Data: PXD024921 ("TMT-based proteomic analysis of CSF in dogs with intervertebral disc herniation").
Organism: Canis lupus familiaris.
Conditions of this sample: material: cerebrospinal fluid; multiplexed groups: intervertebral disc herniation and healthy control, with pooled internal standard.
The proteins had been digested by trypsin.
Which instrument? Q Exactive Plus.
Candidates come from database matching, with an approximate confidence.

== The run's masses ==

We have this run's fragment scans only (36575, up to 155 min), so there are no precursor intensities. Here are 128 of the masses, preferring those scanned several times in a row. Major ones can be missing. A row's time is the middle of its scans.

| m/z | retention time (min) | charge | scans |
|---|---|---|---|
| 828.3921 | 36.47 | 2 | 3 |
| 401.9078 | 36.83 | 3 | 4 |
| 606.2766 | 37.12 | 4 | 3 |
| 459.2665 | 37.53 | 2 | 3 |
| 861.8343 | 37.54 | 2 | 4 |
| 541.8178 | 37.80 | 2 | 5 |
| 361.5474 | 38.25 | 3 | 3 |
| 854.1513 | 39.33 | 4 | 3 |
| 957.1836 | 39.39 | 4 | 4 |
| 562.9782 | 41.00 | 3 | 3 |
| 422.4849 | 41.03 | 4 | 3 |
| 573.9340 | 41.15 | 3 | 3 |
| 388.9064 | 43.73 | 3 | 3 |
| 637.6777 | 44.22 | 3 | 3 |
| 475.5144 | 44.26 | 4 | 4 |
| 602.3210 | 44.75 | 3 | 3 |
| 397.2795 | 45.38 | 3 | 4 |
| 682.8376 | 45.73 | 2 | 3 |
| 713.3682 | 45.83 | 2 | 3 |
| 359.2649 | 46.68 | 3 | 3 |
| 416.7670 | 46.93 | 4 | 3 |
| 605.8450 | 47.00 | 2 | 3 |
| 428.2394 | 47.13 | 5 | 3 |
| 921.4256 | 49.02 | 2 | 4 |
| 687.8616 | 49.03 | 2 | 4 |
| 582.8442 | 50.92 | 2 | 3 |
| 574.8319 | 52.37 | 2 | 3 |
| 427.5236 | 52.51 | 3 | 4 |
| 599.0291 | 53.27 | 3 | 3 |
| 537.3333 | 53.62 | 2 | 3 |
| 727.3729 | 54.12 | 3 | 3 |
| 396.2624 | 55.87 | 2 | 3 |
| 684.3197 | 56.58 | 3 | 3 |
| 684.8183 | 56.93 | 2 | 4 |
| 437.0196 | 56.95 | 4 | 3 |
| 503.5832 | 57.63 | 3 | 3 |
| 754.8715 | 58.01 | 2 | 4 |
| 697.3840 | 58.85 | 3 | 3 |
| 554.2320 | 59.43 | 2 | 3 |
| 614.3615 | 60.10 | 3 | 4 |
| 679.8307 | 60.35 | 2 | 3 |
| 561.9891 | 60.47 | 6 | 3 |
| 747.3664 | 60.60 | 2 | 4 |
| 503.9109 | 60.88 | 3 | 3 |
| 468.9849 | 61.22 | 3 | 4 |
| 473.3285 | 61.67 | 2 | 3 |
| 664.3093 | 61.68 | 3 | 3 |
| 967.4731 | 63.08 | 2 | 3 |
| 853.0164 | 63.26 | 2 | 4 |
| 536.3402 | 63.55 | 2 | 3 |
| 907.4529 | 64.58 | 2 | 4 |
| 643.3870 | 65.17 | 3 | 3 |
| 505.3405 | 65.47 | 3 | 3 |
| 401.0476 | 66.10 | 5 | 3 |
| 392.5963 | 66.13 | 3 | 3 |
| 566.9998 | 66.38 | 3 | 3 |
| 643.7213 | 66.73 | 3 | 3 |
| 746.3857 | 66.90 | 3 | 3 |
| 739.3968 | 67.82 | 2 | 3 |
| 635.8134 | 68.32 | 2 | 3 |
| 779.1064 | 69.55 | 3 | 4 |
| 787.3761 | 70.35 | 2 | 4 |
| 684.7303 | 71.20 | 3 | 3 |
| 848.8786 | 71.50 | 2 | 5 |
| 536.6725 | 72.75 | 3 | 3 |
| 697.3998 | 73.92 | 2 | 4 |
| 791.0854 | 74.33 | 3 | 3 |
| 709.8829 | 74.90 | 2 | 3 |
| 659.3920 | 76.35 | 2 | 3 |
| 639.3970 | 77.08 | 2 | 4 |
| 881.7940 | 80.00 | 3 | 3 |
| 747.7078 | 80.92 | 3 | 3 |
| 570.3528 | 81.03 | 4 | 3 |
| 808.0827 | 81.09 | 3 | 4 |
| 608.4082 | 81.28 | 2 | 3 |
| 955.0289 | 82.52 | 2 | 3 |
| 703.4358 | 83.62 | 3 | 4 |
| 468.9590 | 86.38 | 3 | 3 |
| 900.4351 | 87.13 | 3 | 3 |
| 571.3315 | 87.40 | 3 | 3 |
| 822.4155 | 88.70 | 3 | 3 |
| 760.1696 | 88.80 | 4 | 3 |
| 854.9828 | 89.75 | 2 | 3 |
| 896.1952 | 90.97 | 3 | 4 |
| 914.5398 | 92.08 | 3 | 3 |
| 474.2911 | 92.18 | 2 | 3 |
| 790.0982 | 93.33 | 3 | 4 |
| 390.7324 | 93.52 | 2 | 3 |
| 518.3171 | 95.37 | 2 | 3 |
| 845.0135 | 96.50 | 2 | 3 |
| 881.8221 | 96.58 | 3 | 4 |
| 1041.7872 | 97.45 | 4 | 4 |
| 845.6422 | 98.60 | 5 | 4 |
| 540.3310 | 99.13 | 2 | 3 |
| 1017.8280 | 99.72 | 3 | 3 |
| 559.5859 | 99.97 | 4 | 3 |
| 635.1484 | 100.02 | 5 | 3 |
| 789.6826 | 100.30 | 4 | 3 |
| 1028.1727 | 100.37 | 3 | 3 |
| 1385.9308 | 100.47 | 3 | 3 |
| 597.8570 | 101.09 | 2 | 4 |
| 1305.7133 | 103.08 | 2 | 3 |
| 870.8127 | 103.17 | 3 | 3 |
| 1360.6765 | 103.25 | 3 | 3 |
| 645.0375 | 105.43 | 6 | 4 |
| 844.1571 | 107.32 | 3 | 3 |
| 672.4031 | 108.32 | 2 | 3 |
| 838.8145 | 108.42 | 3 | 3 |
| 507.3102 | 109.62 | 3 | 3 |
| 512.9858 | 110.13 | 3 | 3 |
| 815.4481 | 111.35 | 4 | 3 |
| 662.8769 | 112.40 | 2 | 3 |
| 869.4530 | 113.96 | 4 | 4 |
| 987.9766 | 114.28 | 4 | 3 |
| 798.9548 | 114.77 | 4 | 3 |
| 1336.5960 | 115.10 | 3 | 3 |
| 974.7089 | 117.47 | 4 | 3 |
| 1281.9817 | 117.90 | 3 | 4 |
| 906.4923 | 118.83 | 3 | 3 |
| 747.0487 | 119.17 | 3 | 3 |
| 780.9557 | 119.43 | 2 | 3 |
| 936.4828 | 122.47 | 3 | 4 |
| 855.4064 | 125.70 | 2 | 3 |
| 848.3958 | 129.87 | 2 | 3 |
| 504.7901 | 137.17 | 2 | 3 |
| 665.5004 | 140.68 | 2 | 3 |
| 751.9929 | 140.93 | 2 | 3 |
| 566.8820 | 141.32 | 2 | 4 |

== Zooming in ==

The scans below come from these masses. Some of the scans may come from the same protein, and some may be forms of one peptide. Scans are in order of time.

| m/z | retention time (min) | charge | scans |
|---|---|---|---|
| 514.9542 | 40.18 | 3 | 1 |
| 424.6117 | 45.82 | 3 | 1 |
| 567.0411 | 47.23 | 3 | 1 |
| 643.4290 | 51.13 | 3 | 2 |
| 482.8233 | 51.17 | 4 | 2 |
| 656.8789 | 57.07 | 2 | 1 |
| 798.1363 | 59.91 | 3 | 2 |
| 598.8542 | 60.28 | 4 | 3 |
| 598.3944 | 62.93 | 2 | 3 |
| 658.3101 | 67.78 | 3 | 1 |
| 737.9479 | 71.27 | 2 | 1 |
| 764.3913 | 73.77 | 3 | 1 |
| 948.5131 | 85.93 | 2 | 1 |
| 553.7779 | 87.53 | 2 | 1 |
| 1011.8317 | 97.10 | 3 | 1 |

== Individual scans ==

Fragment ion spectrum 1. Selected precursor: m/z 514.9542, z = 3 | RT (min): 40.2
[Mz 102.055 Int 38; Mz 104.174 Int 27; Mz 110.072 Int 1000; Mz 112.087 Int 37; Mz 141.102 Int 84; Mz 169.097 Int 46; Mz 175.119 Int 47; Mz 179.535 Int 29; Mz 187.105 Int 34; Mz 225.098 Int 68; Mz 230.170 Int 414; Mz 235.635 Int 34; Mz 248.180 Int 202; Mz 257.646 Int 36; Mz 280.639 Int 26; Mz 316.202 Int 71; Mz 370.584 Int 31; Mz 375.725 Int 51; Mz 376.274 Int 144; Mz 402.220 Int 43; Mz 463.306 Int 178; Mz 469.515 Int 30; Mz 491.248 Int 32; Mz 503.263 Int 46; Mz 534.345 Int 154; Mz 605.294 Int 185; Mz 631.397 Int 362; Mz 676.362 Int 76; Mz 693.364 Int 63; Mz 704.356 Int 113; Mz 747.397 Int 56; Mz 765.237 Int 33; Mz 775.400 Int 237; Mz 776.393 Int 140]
Top hit: (tmt)-TC(cam)NVAHPASK(tmt)
Chance of being right: 0.99
Protein: Ig-like domain-containing protein (A0A8C0Q6U1)
Explained peaks:
* 110.072 = H immonium
* 230.170 = intact tag
* 631.397 = y4
* 775.400 = b5
* 605.294 = b3
* 463.306 = y2
* 534.345 = y3
* 376.274 = y1
* 704.356 = b4
* 141.102 = PA-CO internal
* 676.362 = a4
* 316.202 = y4++
* 747.397 = a5
* 375.725 = y5-H2O++
* 169.097 = PA internal
* 491.248 = b2

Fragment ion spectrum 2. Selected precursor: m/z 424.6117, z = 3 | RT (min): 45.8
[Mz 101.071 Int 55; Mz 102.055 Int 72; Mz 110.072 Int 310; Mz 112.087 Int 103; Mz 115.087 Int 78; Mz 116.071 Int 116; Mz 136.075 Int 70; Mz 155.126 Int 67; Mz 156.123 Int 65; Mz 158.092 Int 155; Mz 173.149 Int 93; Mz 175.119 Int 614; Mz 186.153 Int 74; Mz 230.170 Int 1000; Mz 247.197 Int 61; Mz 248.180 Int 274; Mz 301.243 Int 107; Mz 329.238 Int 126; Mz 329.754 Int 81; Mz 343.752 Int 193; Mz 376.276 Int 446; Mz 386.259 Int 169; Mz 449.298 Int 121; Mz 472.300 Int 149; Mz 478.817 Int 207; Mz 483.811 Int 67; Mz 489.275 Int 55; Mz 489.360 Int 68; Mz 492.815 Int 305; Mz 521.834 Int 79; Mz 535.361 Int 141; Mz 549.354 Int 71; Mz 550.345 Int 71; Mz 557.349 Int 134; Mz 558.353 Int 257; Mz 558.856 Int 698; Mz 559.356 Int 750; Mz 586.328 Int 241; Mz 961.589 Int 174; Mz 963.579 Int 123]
Top hit: (tmt)-VK(tmt)PGGSLR
Chance of being right: 0.95
Protein: Ig-like domain-containing protein (A0A8C0Q6U1)
Explained peaks:
* 230.170 = intact tag
* 175.119 = y1
* 492.815 = b6++
* 586.328 = y6
* 343.752 = b2++
* 158.092 = y1-NH3
* 472.300 = y7++
* 329.238 = b1
* 449.298 = b5++
* 301.243 = a1
* 112.087 = R-NH3 immonium
* 549.354 = b7++
* 483.811 = b6-H2O++
* 489.275 = y5

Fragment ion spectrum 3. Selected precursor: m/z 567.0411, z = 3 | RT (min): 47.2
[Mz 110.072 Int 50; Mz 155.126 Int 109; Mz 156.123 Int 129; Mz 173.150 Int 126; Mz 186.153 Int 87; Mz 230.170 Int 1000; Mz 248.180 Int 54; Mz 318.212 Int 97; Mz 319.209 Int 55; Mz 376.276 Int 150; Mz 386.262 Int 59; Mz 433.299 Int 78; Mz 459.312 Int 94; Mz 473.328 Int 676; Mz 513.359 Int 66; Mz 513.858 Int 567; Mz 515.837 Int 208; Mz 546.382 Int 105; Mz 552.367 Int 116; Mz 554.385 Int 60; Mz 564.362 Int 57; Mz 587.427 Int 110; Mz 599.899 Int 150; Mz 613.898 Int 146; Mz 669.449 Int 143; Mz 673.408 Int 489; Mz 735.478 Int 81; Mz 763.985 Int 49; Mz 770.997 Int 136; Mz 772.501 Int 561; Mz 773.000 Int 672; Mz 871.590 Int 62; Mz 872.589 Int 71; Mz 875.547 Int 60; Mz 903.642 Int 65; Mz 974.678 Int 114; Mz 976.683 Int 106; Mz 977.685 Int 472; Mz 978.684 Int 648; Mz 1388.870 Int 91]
Top hit: TK(tmt)VDK(tmt)PVPK(tmt)
Chance of being right: 0.99
Protein: Ig-like domain-containing protein (A0A8C0Q6U1)
Explained peaks:
* 230.170 = intact tag
* 473.328 = y2
* 513.858 = y5++
* 673.408 = b4
* 515.837 = b5++
* 376.276 = y1
* 613.898 = b7++
* 669.449 = y4
* 459.312 = b2
* 554.385 = y3-H2O
* 564.362 = b6++

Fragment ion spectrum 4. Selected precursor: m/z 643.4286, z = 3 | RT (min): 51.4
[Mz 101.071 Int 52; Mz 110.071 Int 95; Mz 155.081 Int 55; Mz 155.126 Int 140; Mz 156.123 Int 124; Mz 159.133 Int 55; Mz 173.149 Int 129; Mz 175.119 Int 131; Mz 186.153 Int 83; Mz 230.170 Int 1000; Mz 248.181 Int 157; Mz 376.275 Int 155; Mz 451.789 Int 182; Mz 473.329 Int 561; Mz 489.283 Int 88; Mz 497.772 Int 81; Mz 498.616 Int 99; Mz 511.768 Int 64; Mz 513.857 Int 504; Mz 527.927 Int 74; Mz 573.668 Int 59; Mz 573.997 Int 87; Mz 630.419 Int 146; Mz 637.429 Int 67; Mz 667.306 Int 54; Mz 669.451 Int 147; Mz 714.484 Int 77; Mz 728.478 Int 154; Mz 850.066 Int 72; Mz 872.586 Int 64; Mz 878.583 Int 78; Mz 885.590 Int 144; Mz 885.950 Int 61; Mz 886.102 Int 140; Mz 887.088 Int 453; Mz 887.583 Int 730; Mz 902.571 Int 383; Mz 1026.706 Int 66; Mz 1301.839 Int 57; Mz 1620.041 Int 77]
Relative to scan 3, the neutral mass is about 229.16 Da heavier. Recurring here: scan 3's y1, y2, y4 and y5++. Shifted by that mass, divided by the ion's charge: that scan's b4 to 902.571, b5++ to 630.419, b7++ to 728.478.
Top hit: (tmt)-TK(tmt)VDK(tmt)PVPK(tmt)
Chance of being right: 0.99
Protein: Ig-like domain-containing protein (A0A8C0Q6U1)
Explained peaks:
* 230.170 = intact tag
* 473.329 = y2
* 513.857 = y5++
* 902.571 = b4
* 451.789 = b4++
* 376.275 = y1
* 728.478 = b7++
* 669.451 = y4
* 630.419 = b5++
* 637.429 = precursor-H2O+++
* 1026.706 = y5

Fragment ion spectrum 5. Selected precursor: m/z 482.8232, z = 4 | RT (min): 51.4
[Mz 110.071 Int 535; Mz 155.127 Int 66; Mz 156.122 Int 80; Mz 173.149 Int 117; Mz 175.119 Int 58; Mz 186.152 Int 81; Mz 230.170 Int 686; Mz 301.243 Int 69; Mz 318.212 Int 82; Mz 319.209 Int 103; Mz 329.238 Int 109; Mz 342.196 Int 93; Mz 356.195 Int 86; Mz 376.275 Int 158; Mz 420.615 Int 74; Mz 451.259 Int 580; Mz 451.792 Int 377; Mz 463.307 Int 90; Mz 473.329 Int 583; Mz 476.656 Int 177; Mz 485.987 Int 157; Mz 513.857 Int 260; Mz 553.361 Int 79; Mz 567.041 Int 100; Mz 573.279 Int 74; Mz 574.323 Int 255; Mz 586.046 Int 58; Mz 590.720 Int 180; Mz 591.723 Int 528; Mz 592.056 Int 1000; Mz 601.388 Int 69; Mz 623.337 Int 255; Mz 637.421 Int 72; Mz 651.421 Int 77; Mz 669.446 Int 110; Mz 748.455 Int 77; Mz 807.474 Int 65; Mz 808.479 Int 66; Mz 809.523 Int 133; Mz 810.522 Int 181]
Same neutral mass as scan 4, in a different charge state and at about the same time. Recurring here: scan 4's b4++, y1, y2, y4 and y5++.
Top hit: (tmt)-TK(tmt)VDK(tmt)PVPK(tmt)
Chance of being right: 0.98
Protein: Ig-like domain-containing protein (A0A8C0Q6U1)
Explained peaks:
* 230.170 = intact tag
* 473.329 = y2
* 451.792 = b4++
* 513.857 = y5++
* 376.275 = y1
* 485.987 = b7+++
* 669.446 = y4
* 420.615 = b5+++

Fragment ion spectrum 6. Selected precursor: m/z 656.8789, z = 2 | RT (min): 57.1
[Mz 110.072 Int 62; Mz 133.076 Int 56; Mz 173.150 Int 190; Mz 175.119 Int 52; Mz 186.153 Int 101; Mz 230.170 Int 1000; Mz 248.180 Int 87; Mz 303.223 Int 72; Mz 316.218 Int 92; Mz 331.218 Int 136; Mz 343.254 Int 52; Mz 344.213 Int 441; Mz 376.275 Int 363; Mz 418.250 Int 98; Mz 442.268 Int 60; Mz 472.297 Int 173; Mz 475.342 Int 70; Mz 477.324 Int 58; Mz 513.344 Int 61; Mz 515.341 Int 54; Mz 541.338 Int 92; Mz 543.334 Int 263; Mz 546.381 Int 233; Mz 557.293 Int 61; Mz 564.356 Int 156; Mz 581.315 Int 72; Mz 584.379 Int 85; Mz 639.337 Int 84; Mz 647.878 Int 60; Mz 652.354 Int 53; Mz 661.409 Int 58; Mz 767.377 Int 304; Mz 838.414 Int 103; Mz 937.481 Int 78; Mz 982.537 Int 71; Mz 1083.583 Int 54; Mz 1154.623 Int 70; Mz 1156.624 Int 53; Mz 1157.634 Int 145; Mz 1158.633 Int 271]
Top hit: (tmt)-TSYADAVK(tmt)
Chance of being right: 0.99
Protein: Ig-like domain-containing protein (A0A8C0Q6U1)
Explained peaks:
* 230.170 = intact tag
* 376.275 = y1
* 767.377 = b5
* 546.381 = y3
* 331.218 = b1
* 838.414 = b6
* 418.250 = b2
* 937.481 = b7
* 303.223 = a1
* 581.315 = b3
* 982.537 = y7
* 475.342 = y2
* 647.878 = precursor-H2O++
* 661.409 = y4
* 652.354 = b4

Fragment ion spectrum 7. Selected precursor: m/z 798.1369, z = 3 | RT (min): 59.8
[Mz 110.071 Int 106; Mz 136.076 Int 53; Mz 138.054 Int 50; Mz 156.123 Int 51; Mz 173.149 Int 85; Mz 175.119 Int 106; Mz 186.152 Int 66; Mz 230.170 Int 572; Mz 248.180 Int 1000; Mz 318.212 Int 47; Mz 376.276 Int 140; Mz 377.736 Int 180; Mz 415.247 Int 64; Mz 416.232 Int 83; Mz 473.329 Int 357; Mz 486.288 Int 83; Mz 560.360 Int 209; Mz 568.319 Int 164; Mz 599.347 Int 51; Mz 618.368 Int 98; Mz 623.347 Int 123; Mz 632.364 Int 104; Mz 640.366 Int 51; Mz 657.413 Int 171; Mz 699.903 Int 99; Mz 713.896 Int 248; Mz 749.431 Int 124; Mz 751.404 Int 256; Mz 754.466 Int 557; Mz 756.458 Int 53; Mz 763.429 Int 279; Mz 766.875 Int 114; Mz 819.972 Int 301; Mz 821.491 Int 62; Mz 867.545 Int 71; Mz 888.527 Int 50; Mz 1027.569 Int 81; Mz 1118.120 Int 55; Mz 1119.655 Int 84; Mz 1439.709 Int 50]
Top hit: (tmt)-ARGQAHQPSVYVLPPSPK(tmt) picked at isotope +2
Chance of being right: 0.85
Protein: a variant or close relative of Ig-like domain-containing protein (A0A8C0Q6U1)
Explained peaks:
* 230.170 = intact tag
* 754.466 = y5
* 473.329 = y2
* 560.360 = y3
* 377.736 = y5++
* 657.413 = y4
* 376.276 = y1
* 110.071 = H immonium
* 867.545 = y6
* 136.076 = Y immonium

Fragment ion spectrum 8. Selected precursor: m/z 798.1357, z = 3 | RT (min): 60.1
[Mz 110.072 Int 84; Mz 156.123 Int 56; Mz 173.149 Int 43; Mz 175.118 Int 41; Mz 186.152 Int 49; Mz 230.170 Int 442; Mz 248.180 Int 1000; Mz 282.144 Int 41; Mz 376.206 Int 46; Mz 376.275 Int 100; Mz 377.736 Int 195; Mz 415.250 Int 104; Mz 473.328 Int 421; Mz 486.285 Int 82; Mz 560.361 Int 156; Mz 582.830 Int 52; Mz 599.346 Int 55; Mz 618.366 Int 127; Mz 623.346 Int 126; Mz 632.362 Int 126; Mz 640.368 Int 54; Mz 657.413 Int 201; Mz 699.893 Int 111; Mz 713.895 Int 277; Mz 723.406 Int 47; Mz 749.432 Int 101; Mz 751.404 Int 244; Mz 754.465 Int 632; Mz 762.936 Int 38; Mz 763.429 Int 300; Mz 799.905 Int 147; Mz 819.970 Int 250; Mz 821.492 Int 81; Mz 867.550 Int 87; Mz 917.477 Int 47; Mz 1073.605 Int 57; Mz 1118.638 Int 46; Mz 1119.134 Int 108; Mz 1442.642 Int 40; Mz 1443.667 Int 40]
Top hit: (tmt)-ARGQAHQPSVYVLPPSPK(tmt) picked at isotope +2
Chance of being right: 0.90
Protein: a variant or close relative of Ig-like domain-containing protein (A0A8C0Q6U1)
Explained peaks:
* 754.465 = y5
* 230.170 = intact tag
* 473.328 = y2
* 657.413 = y4
* 377.736 = y5++
* 560.361 = y3
* 376.275 = y1
* 867.550 = y6
* 110.072 = H immonium
* 282.144 = PPS internal

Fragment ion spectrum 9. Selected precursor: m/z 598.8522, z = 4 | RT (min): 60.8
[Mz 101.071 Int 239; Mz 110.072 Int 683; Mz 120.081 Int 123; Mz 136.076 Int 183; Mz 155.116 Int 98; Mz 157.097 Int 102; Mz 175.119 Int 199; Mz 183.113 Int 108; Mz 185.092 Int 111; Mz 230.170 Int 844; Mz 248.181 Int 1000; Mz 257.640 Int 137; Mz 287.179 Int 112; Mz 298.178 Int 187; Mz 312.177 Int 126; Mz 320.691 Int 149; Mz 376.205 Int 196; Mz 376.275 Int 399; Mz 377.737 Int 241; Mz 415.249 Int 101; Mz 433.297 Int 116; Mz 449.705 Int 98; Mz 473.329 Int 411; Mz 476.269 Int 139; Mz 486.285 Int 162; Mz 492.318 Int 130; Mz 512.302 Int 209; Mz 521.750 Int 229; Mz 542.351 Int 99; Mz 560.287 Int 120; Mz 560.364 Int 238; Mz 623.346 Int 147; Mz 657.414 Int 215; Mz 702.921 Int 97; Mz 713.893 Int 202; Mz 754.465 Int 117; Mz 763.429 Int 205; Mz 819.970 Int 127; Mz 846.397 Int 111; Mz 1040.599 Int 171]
Top hit: (tmt)-ARGQAHQPSVYVLPPSPK(tmt) picked at isotope +2
Chance of being right: 0.80
Protein: a variant or close relative of Ig-like domain-containing protein (A0A8C0Q6U1), if the peptide is right
Explained peaks:
* 230.170 = intact tag
* 110.072 = H immonium
* 473.329 = y2
* 376.275 = y1
* 377.737 = y5++
* 101.071 = Q immonium
* 560.364 = y3
* 657.414 = y4
* 136.076 = Y immonium
* 754.465 = y5
* 542.351 = y3-H2O

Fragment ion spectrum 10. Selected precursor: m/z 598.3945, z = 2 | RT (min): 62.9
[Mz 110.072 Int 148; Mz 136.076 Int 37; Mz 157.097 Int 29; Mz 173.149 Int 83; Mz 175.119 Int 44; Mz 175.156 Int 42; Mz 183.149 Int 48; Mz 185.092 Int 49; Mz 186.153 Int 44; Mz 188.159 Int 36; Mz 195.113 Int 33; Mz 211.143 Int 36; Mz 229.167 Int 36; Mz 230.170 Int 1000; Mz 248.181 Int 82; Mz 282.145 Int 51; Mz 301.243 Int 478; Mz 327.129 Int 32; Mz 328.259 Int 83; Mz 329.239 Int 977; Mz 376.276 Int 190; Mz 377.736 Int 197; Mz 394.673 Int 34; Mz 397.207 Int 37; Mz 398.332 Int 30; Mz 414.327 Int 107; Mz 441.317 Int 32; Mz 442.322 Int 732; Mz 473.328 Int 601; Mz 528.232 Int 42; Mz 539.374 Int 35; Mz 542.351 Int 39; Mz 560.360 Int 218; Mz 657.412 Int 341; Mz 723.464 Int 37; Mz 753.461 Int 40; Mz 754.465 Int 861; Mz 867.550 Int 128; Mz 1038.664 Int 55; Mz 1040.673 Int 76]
Top hit: (tmt)-VLPPSPK(tmt)
Chance of being right: 0.99
Protein: a variant or close relative of Ig-like domain-containing protein (A0A8C0Q6U1)
Explained peaks:
* 230.170 = intact tag
* 329.239 = b1
* 754.465 = y5
* 442.322 = b2
* 473.328 = y2
* 301.243 = a1
* 657.412 = y4
* 560.360 = y3
* 377.736 = y5++
* 376.276 = y1
* 867.550 = y6
* 414.327 = a2
* 282.145 = PPS internal
* 185.092 = PS internal
* 183.149 = LP-CO internal
* 542.351 = y3-H2O
* 723.464 = b5
* 211.143 = LP internal
* 539.374 = b3
* 195.113 = PP internal
* 157.097 = PS-CO internal

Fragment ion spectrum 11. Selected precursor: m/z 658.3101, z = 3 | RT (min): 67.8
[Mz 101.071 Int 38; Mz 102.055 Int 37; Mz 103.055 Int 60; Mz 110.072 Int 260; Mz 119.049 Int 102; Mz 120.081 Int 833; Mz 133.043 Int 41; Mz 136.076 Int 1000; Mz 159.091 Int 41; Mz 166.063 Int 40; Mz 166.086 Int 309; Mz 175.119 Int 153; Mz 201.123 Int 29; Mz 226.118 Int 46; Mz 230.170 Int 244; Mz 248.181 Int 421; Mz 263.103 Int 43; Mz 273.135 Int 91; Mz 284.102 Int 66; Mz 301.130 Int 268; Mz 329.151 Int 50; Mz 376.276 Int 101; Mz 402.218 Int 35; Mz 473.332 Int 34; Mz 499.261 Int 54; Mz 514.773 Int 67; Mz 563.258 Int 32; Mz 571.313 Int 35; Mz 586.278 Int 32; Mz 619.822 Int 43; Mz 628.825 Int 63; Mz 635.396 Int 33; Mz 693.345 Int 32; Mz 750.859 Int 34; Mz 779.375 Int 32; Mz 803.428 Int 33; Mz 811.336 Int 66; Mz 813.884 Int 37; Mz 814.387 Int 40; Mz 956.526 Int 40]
Top hit: (tmt)-YHTTAPQLDEDGSYF
Chance of being right: 0.99
Protein: a variant or close relative of Ig-like domain-containing protein (A0A8C0Q6U1)
Explained peaks:
* 136.076 = Y immonium
* 120.081 = F immonium
* 166.086 = y1
* 110.072 = H immonium
* 230.170 = intact tag
* 514.773 = b7++
* 628.825 = b9++
* 329.151 = y2
* 226.118 = PQ internal
* 619.822 = b9-H2O++
* 814.387 = b13-NH3++
* 101.071 = Q immonium
* 813.884 = b13-H2O++
* 102.055 = E immonium
* 402.218 = b5++
* 571.313 = b8++
* 750.859 = b11++
* 803.428 = b5
* 693.345 = b10++
* 779.375 = b12++

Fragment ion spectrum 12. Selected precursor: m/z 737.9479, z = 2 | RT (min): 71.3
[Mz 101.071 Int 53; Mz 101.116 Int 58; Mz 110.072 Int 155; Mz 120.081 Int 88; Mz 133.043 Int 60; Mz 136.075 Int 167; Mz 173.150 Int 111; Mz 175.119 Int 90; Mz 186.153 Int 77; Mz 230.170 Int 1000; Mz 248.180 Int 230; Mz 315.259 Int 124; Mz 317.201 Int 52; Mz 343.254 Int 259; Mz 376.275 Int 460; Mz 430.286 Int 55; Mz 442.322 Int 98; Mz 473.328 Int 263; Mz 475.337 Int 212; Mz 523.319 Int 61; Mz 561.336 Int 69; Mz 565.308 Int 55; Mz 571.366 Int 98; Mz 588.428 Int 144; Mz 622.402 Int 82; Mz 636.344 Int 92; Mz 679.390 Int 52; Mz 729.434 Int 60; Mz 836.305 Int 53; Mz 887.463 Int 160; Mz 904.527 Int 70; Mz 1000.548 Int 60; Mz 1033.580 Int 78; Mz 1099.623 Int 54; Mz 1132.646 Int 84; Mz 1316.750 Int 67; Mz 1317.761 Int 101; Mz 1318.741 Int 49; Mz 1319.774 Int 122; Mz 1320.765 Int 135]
Top hit: (tmt)-LVESGGDLVK(tmt)
Chance of being right: 0.99
Protein: Ig-like domain-containing protein (A0A8C0Q6U1)
Explained peaks:
* 230.170 = intact tag
* 376.275 = y1
* 343.254 = b1
* 475.337 = y2
* 887.463 = b7
* 588.428 = y3
* 315.259 = a1
* 571.366 = b3
* 442.322 = b2
* 1132.646 = y9
* 1033.580 = y8
* 904.527 = y7
* 1000.548 = b8
* 729.434 = precursor-NH3++
* 1099.623 = b9

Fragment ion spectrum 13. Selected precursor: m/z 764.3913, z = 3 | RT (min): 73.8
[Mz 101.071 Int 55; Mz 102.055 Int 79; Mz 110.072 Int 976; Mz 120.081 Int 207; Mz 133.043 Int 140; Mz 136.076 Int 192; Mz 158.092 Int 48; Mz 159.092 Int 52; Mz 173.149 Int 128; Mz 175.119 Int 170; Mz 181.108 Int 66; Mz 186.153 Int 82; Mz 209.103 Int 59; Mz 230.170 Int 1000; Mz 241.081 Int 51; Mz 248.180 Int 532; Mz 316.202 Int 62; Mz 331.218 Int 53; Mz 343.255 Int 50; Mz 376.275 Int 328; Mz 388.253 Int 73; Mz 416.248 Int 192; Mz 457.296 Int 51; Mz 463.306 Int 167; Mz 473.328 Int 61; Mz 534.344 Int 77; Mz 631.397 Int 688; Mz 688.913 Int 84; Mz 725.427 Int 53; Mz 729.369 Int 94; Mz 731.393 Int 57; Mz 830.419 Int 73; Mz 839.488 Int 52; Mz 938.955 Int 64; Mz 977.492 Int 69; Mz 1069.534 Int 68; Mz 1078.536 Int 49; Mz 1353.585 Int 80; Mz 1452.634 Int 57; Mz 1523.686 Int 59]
Against scan 1, the neutral mass is about 748.31 Da heavier. Shared peaks include scan 1's y1, y2, y3, y4 and y4++. Shifted by that mass: that scan's b3 to 1353.585 (b9 here), b5 to 1523.686 (b11 here).
Top hit: (tmt)-WPSETFTC(cam)N(deam)VAHPASK(tmt)
Chance of being right: 0.90
Other possibilities: (tmt)-WPSETFTC(cam)NVAHPASK(tmt) picked at isotope +1 0.10
Protein: Ig-like domain-containing protein (A0A8C0Q6U1)
Explained peaks, taking the likeliest candidate:
* 230.170 = intact tag
* 110.072 = H immonium
* 631.397 = y4
* 376.275 = y1
* 120.081 = F immonium
* 416.248 = b1
* 463.306 = y2
* 133.043 = C(cam) immonium
* 729.369 = b4
* 1353.585 = b9
* 102.055 = E immonium
* 534.344 = y3
* 388.253 = a1
* 830.419 = b5
* 977.492 = b6
* 181.108 = AH-CO internal
* 316.202 = y4++
* 209.103 = AH internal
* 1523.686 = b11
* 159.092 = W immonium
* 839.488 = y6
* 1078.536 = b7

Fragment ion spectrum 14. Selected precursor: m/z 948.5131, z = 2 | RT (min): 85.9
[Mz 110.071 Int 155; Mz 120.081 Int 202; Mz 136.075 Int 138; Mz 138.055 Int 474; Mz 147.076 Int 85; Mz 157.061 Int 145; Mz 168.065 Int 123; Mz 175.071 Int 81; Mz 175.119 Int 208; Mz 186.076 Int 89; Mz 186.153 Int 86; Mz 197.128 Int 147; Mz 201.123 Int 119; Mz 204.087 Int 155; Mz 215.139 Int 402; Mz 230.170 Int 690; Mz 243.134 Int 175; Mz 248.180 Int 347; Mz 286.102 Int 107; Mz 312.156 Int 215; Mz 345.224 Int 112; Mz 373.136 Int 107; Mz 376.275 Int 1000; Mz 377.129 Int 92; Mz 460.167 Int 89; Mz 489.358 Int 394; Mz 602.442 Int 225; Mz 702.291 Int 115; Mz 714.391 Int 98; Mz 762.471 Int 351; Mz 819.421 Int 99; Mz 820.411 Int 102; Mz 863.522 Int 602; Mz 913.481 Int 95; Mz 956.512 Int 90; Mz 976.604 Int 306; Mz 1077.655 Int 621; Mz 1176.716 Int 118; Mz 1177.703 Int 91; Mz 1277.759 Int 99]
Top hit: ELSSSDTVTLTC(cam)LIK(tmt)
Chance of being right: 0.99
Protein: a variant or close relative of Ig-like domain-containing protein (A0A8C0Q6U1)
Explained peaks:
* 376.275 = y1
* 230.170 = intact tag
* 1077.655 = y7
* 863.522 = y5
* 215.139 = a2
* 489.358 = y2
* 762.471 = y4
* 976.604 = y6
* 602.442 = y3
* 312.156 = b3-H2O
* 243.134 = b2
* 157.061 = SS-H2O internal
* 201.123 = LS internal
* 1176.716 = y8
* 702.291 = b7-H2O
* 1277.759 = y9
* 377.129 = SSSD internal
* 147.076 = SS-CO internal
* 175.071 = SS internal

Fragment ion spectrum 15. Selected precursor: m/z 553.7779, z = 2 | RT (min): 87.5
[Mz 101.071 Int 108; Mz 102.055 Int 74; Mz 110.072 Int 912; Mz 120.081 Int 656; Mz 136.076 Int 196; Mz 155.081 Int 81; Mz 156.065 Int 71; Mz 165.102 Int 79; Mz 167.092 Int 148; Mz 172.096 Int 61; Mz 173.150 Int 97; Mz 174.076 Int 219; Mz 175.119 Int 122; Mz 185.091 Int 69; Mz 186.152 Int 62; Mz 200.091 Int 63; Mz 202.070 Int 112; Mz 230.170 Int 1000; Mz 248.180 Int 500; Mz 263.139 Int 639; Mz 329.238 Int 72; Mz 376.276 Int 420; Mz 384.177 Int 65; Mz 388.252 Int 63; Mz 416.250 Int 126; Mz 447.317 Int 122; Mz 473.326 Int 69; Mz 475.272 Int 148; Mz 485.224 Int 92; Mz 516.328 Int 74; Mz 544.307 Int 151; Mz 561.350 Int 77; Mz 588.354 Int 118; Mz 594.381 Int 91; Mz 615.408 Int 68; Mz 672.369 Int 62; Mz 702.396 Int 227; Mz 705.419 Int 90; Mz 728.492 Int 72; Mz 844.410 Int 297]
Top hit: (tmt)-WQQGDPF
Chance of being right: 0.90
Protein: a variant or close relative of Ig-like domain-containing protein (A0A8C0Q6U1)
Explained peaks:
* 230.170 = intact tag
* 120.081 = F immonium
* 263.139 = y2
* 844.410 = b5
* 544.307 = b2
* 416.250 = b1
* 101.071 = Q immonium
* 388.252 = a1
* 672.369 = b3

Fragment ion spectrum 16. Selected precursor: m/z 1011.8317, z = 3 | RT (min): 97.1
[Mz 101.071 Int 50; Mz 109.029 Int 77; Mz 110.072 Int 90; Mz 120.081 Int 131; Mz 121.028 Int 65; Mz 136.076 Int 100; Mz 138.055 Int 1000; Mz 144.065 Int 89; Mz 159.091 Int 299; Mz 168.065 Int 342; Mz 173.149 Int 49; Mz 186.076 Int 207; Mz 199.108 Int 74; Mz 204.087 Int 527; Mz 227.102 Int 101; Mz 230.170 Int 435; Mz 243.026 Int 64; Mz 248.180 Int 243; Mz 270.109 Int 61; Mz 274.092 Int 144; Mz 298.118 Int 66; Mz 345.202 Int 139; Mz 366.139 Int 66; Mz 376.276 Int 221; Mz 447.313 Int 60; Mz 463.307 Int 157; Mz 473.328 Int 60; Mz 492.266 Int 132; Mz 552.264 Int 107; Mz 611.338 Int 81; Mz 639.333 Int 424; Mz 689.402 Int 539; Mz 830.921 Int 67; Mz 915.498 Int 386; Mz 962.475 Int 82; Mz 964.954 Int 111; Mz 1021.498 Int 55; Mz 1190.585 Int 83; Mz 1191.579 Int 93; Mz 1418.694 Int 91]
Top hit: (tmt)-DFFPPEIDVEWQSNGQPEPESK(tmt)
Chance of being right: 0.90
Protein: a variant or close relative of Ig-like domain-containing protein (A0A8C0Q6U1)
Explained peaks:
* 689.402 = y4
* 230.170 = intact tag
* 639.333 = b3
* 915.498 = y6
* 159.091 = W immonium
* 376.276 = y1
* 463.307 = y2
* 345.202 = b1
* 492.266 = b2
* 120.081 = F immonium
* 552.264 = PPEID internal
* 1191.579 = b8 isotope
* 1418.694 = b10
* 1190.585 = b8
* 962.475 = b6
* 611.338 = a3
* 101.071 = Q immonium

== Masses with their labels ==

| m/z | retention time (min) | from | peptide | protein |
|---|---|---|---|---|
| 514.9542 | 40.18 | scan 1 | (tmt)-TC(cam)NVAHPASK(tmt) | Ig-like domain-containing protein (A0A8C0Q6U1) |
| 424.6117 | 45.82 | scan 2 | (tmt)-VK(tmt)PGGSLR | Ig-like domain-containing protein (A0A8C0Q6U1) |
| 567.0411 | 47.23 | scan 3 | TK(tmt)VDK(tmt)PVPK(tmt) | Ig-like domain-containing protein (A0A8C0Q6U1) |
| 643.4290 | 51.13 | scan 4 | (tmt)-TK(tmt)VDK(tmt)PVPK(tmt) | Ig-like domain-containing protein (A0A8C0Q6U1) |
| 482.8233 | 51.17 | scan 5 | (tmt)-TK(tmt)VDK(tmt)PVPK(tmt) | Ig-like domain-containing protein (A0A8C0Q6U1) |
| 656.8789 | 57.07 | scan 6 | (tmt)-TSYADAVK(tmt) | Ig-like domain-containing protein (A0A8C0Q6U1) |
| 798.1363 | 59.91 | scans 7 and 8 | (tmt)-ARGQAHQPSVYVLPPSPK(tmt) picked at isotope +2 | a variant or close relative of Ig-like domain-containing protein (A0A8C0Q6U1) |
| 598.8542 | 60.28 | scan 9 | (tmt)-ARGQAHQPSVYVLPPSPK(tmt) picked at isotope +2 (uncertain) | a variant or close relative of Ig-like domain-containing protein (A0A8C0Q6U1), if the peptide is right |
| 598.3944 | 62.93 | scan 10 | (tmt)-VLPPSPK(tmt) | a variant or close relative of Ig-like domain-containing protein (A0A8C0Q6U1) |
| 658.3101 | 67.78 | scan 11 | (tmt)-YHTTAPQLDEDGSYF | a variant or close relative of Ig-like domain-containing protein (A0A8C0Q6U1) |
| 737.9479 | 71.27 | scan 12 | (tmt)-LVESGGDLVK(tmt) | Ig-like domain-containing protein (A0A8C0Q6U1) |
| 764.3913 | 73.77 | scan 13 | (tmt)-WPSETFTC(cam)N(deam)VAHPASK(tmt) | Ig-like domain-containing protein (A0A8C0Q6U1) |
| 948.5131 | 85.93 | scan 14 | ELSSSDTVTLTC(cam)LIK(tmt) | a variant or close relative of Ig-like domain-containing protein (A0A8C0Q6U1) |
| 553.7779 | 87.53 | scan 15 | (tmt)-WQQGDPF | a variant or close relative of Ig-like domain-containing protein (A0A8C0Q6U1) |
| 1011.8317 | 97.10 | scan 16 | (tmt)-DFFPPEIDVEWQSNGQPEPESK(tmt) | a variant or close relative of Ig-like domain-containing protein (A0A8C0Q6U1) |

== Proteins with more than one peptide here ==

- Scans 1, 2, 3, 4, 5, 6, 7, 8, 10, 11, 12, 13, 14, 15 and 16: 12 peptides of Ig-like domain-containing protein (A0A8C0Q6U1) or of its close relatives. Scan 9 may belong here too.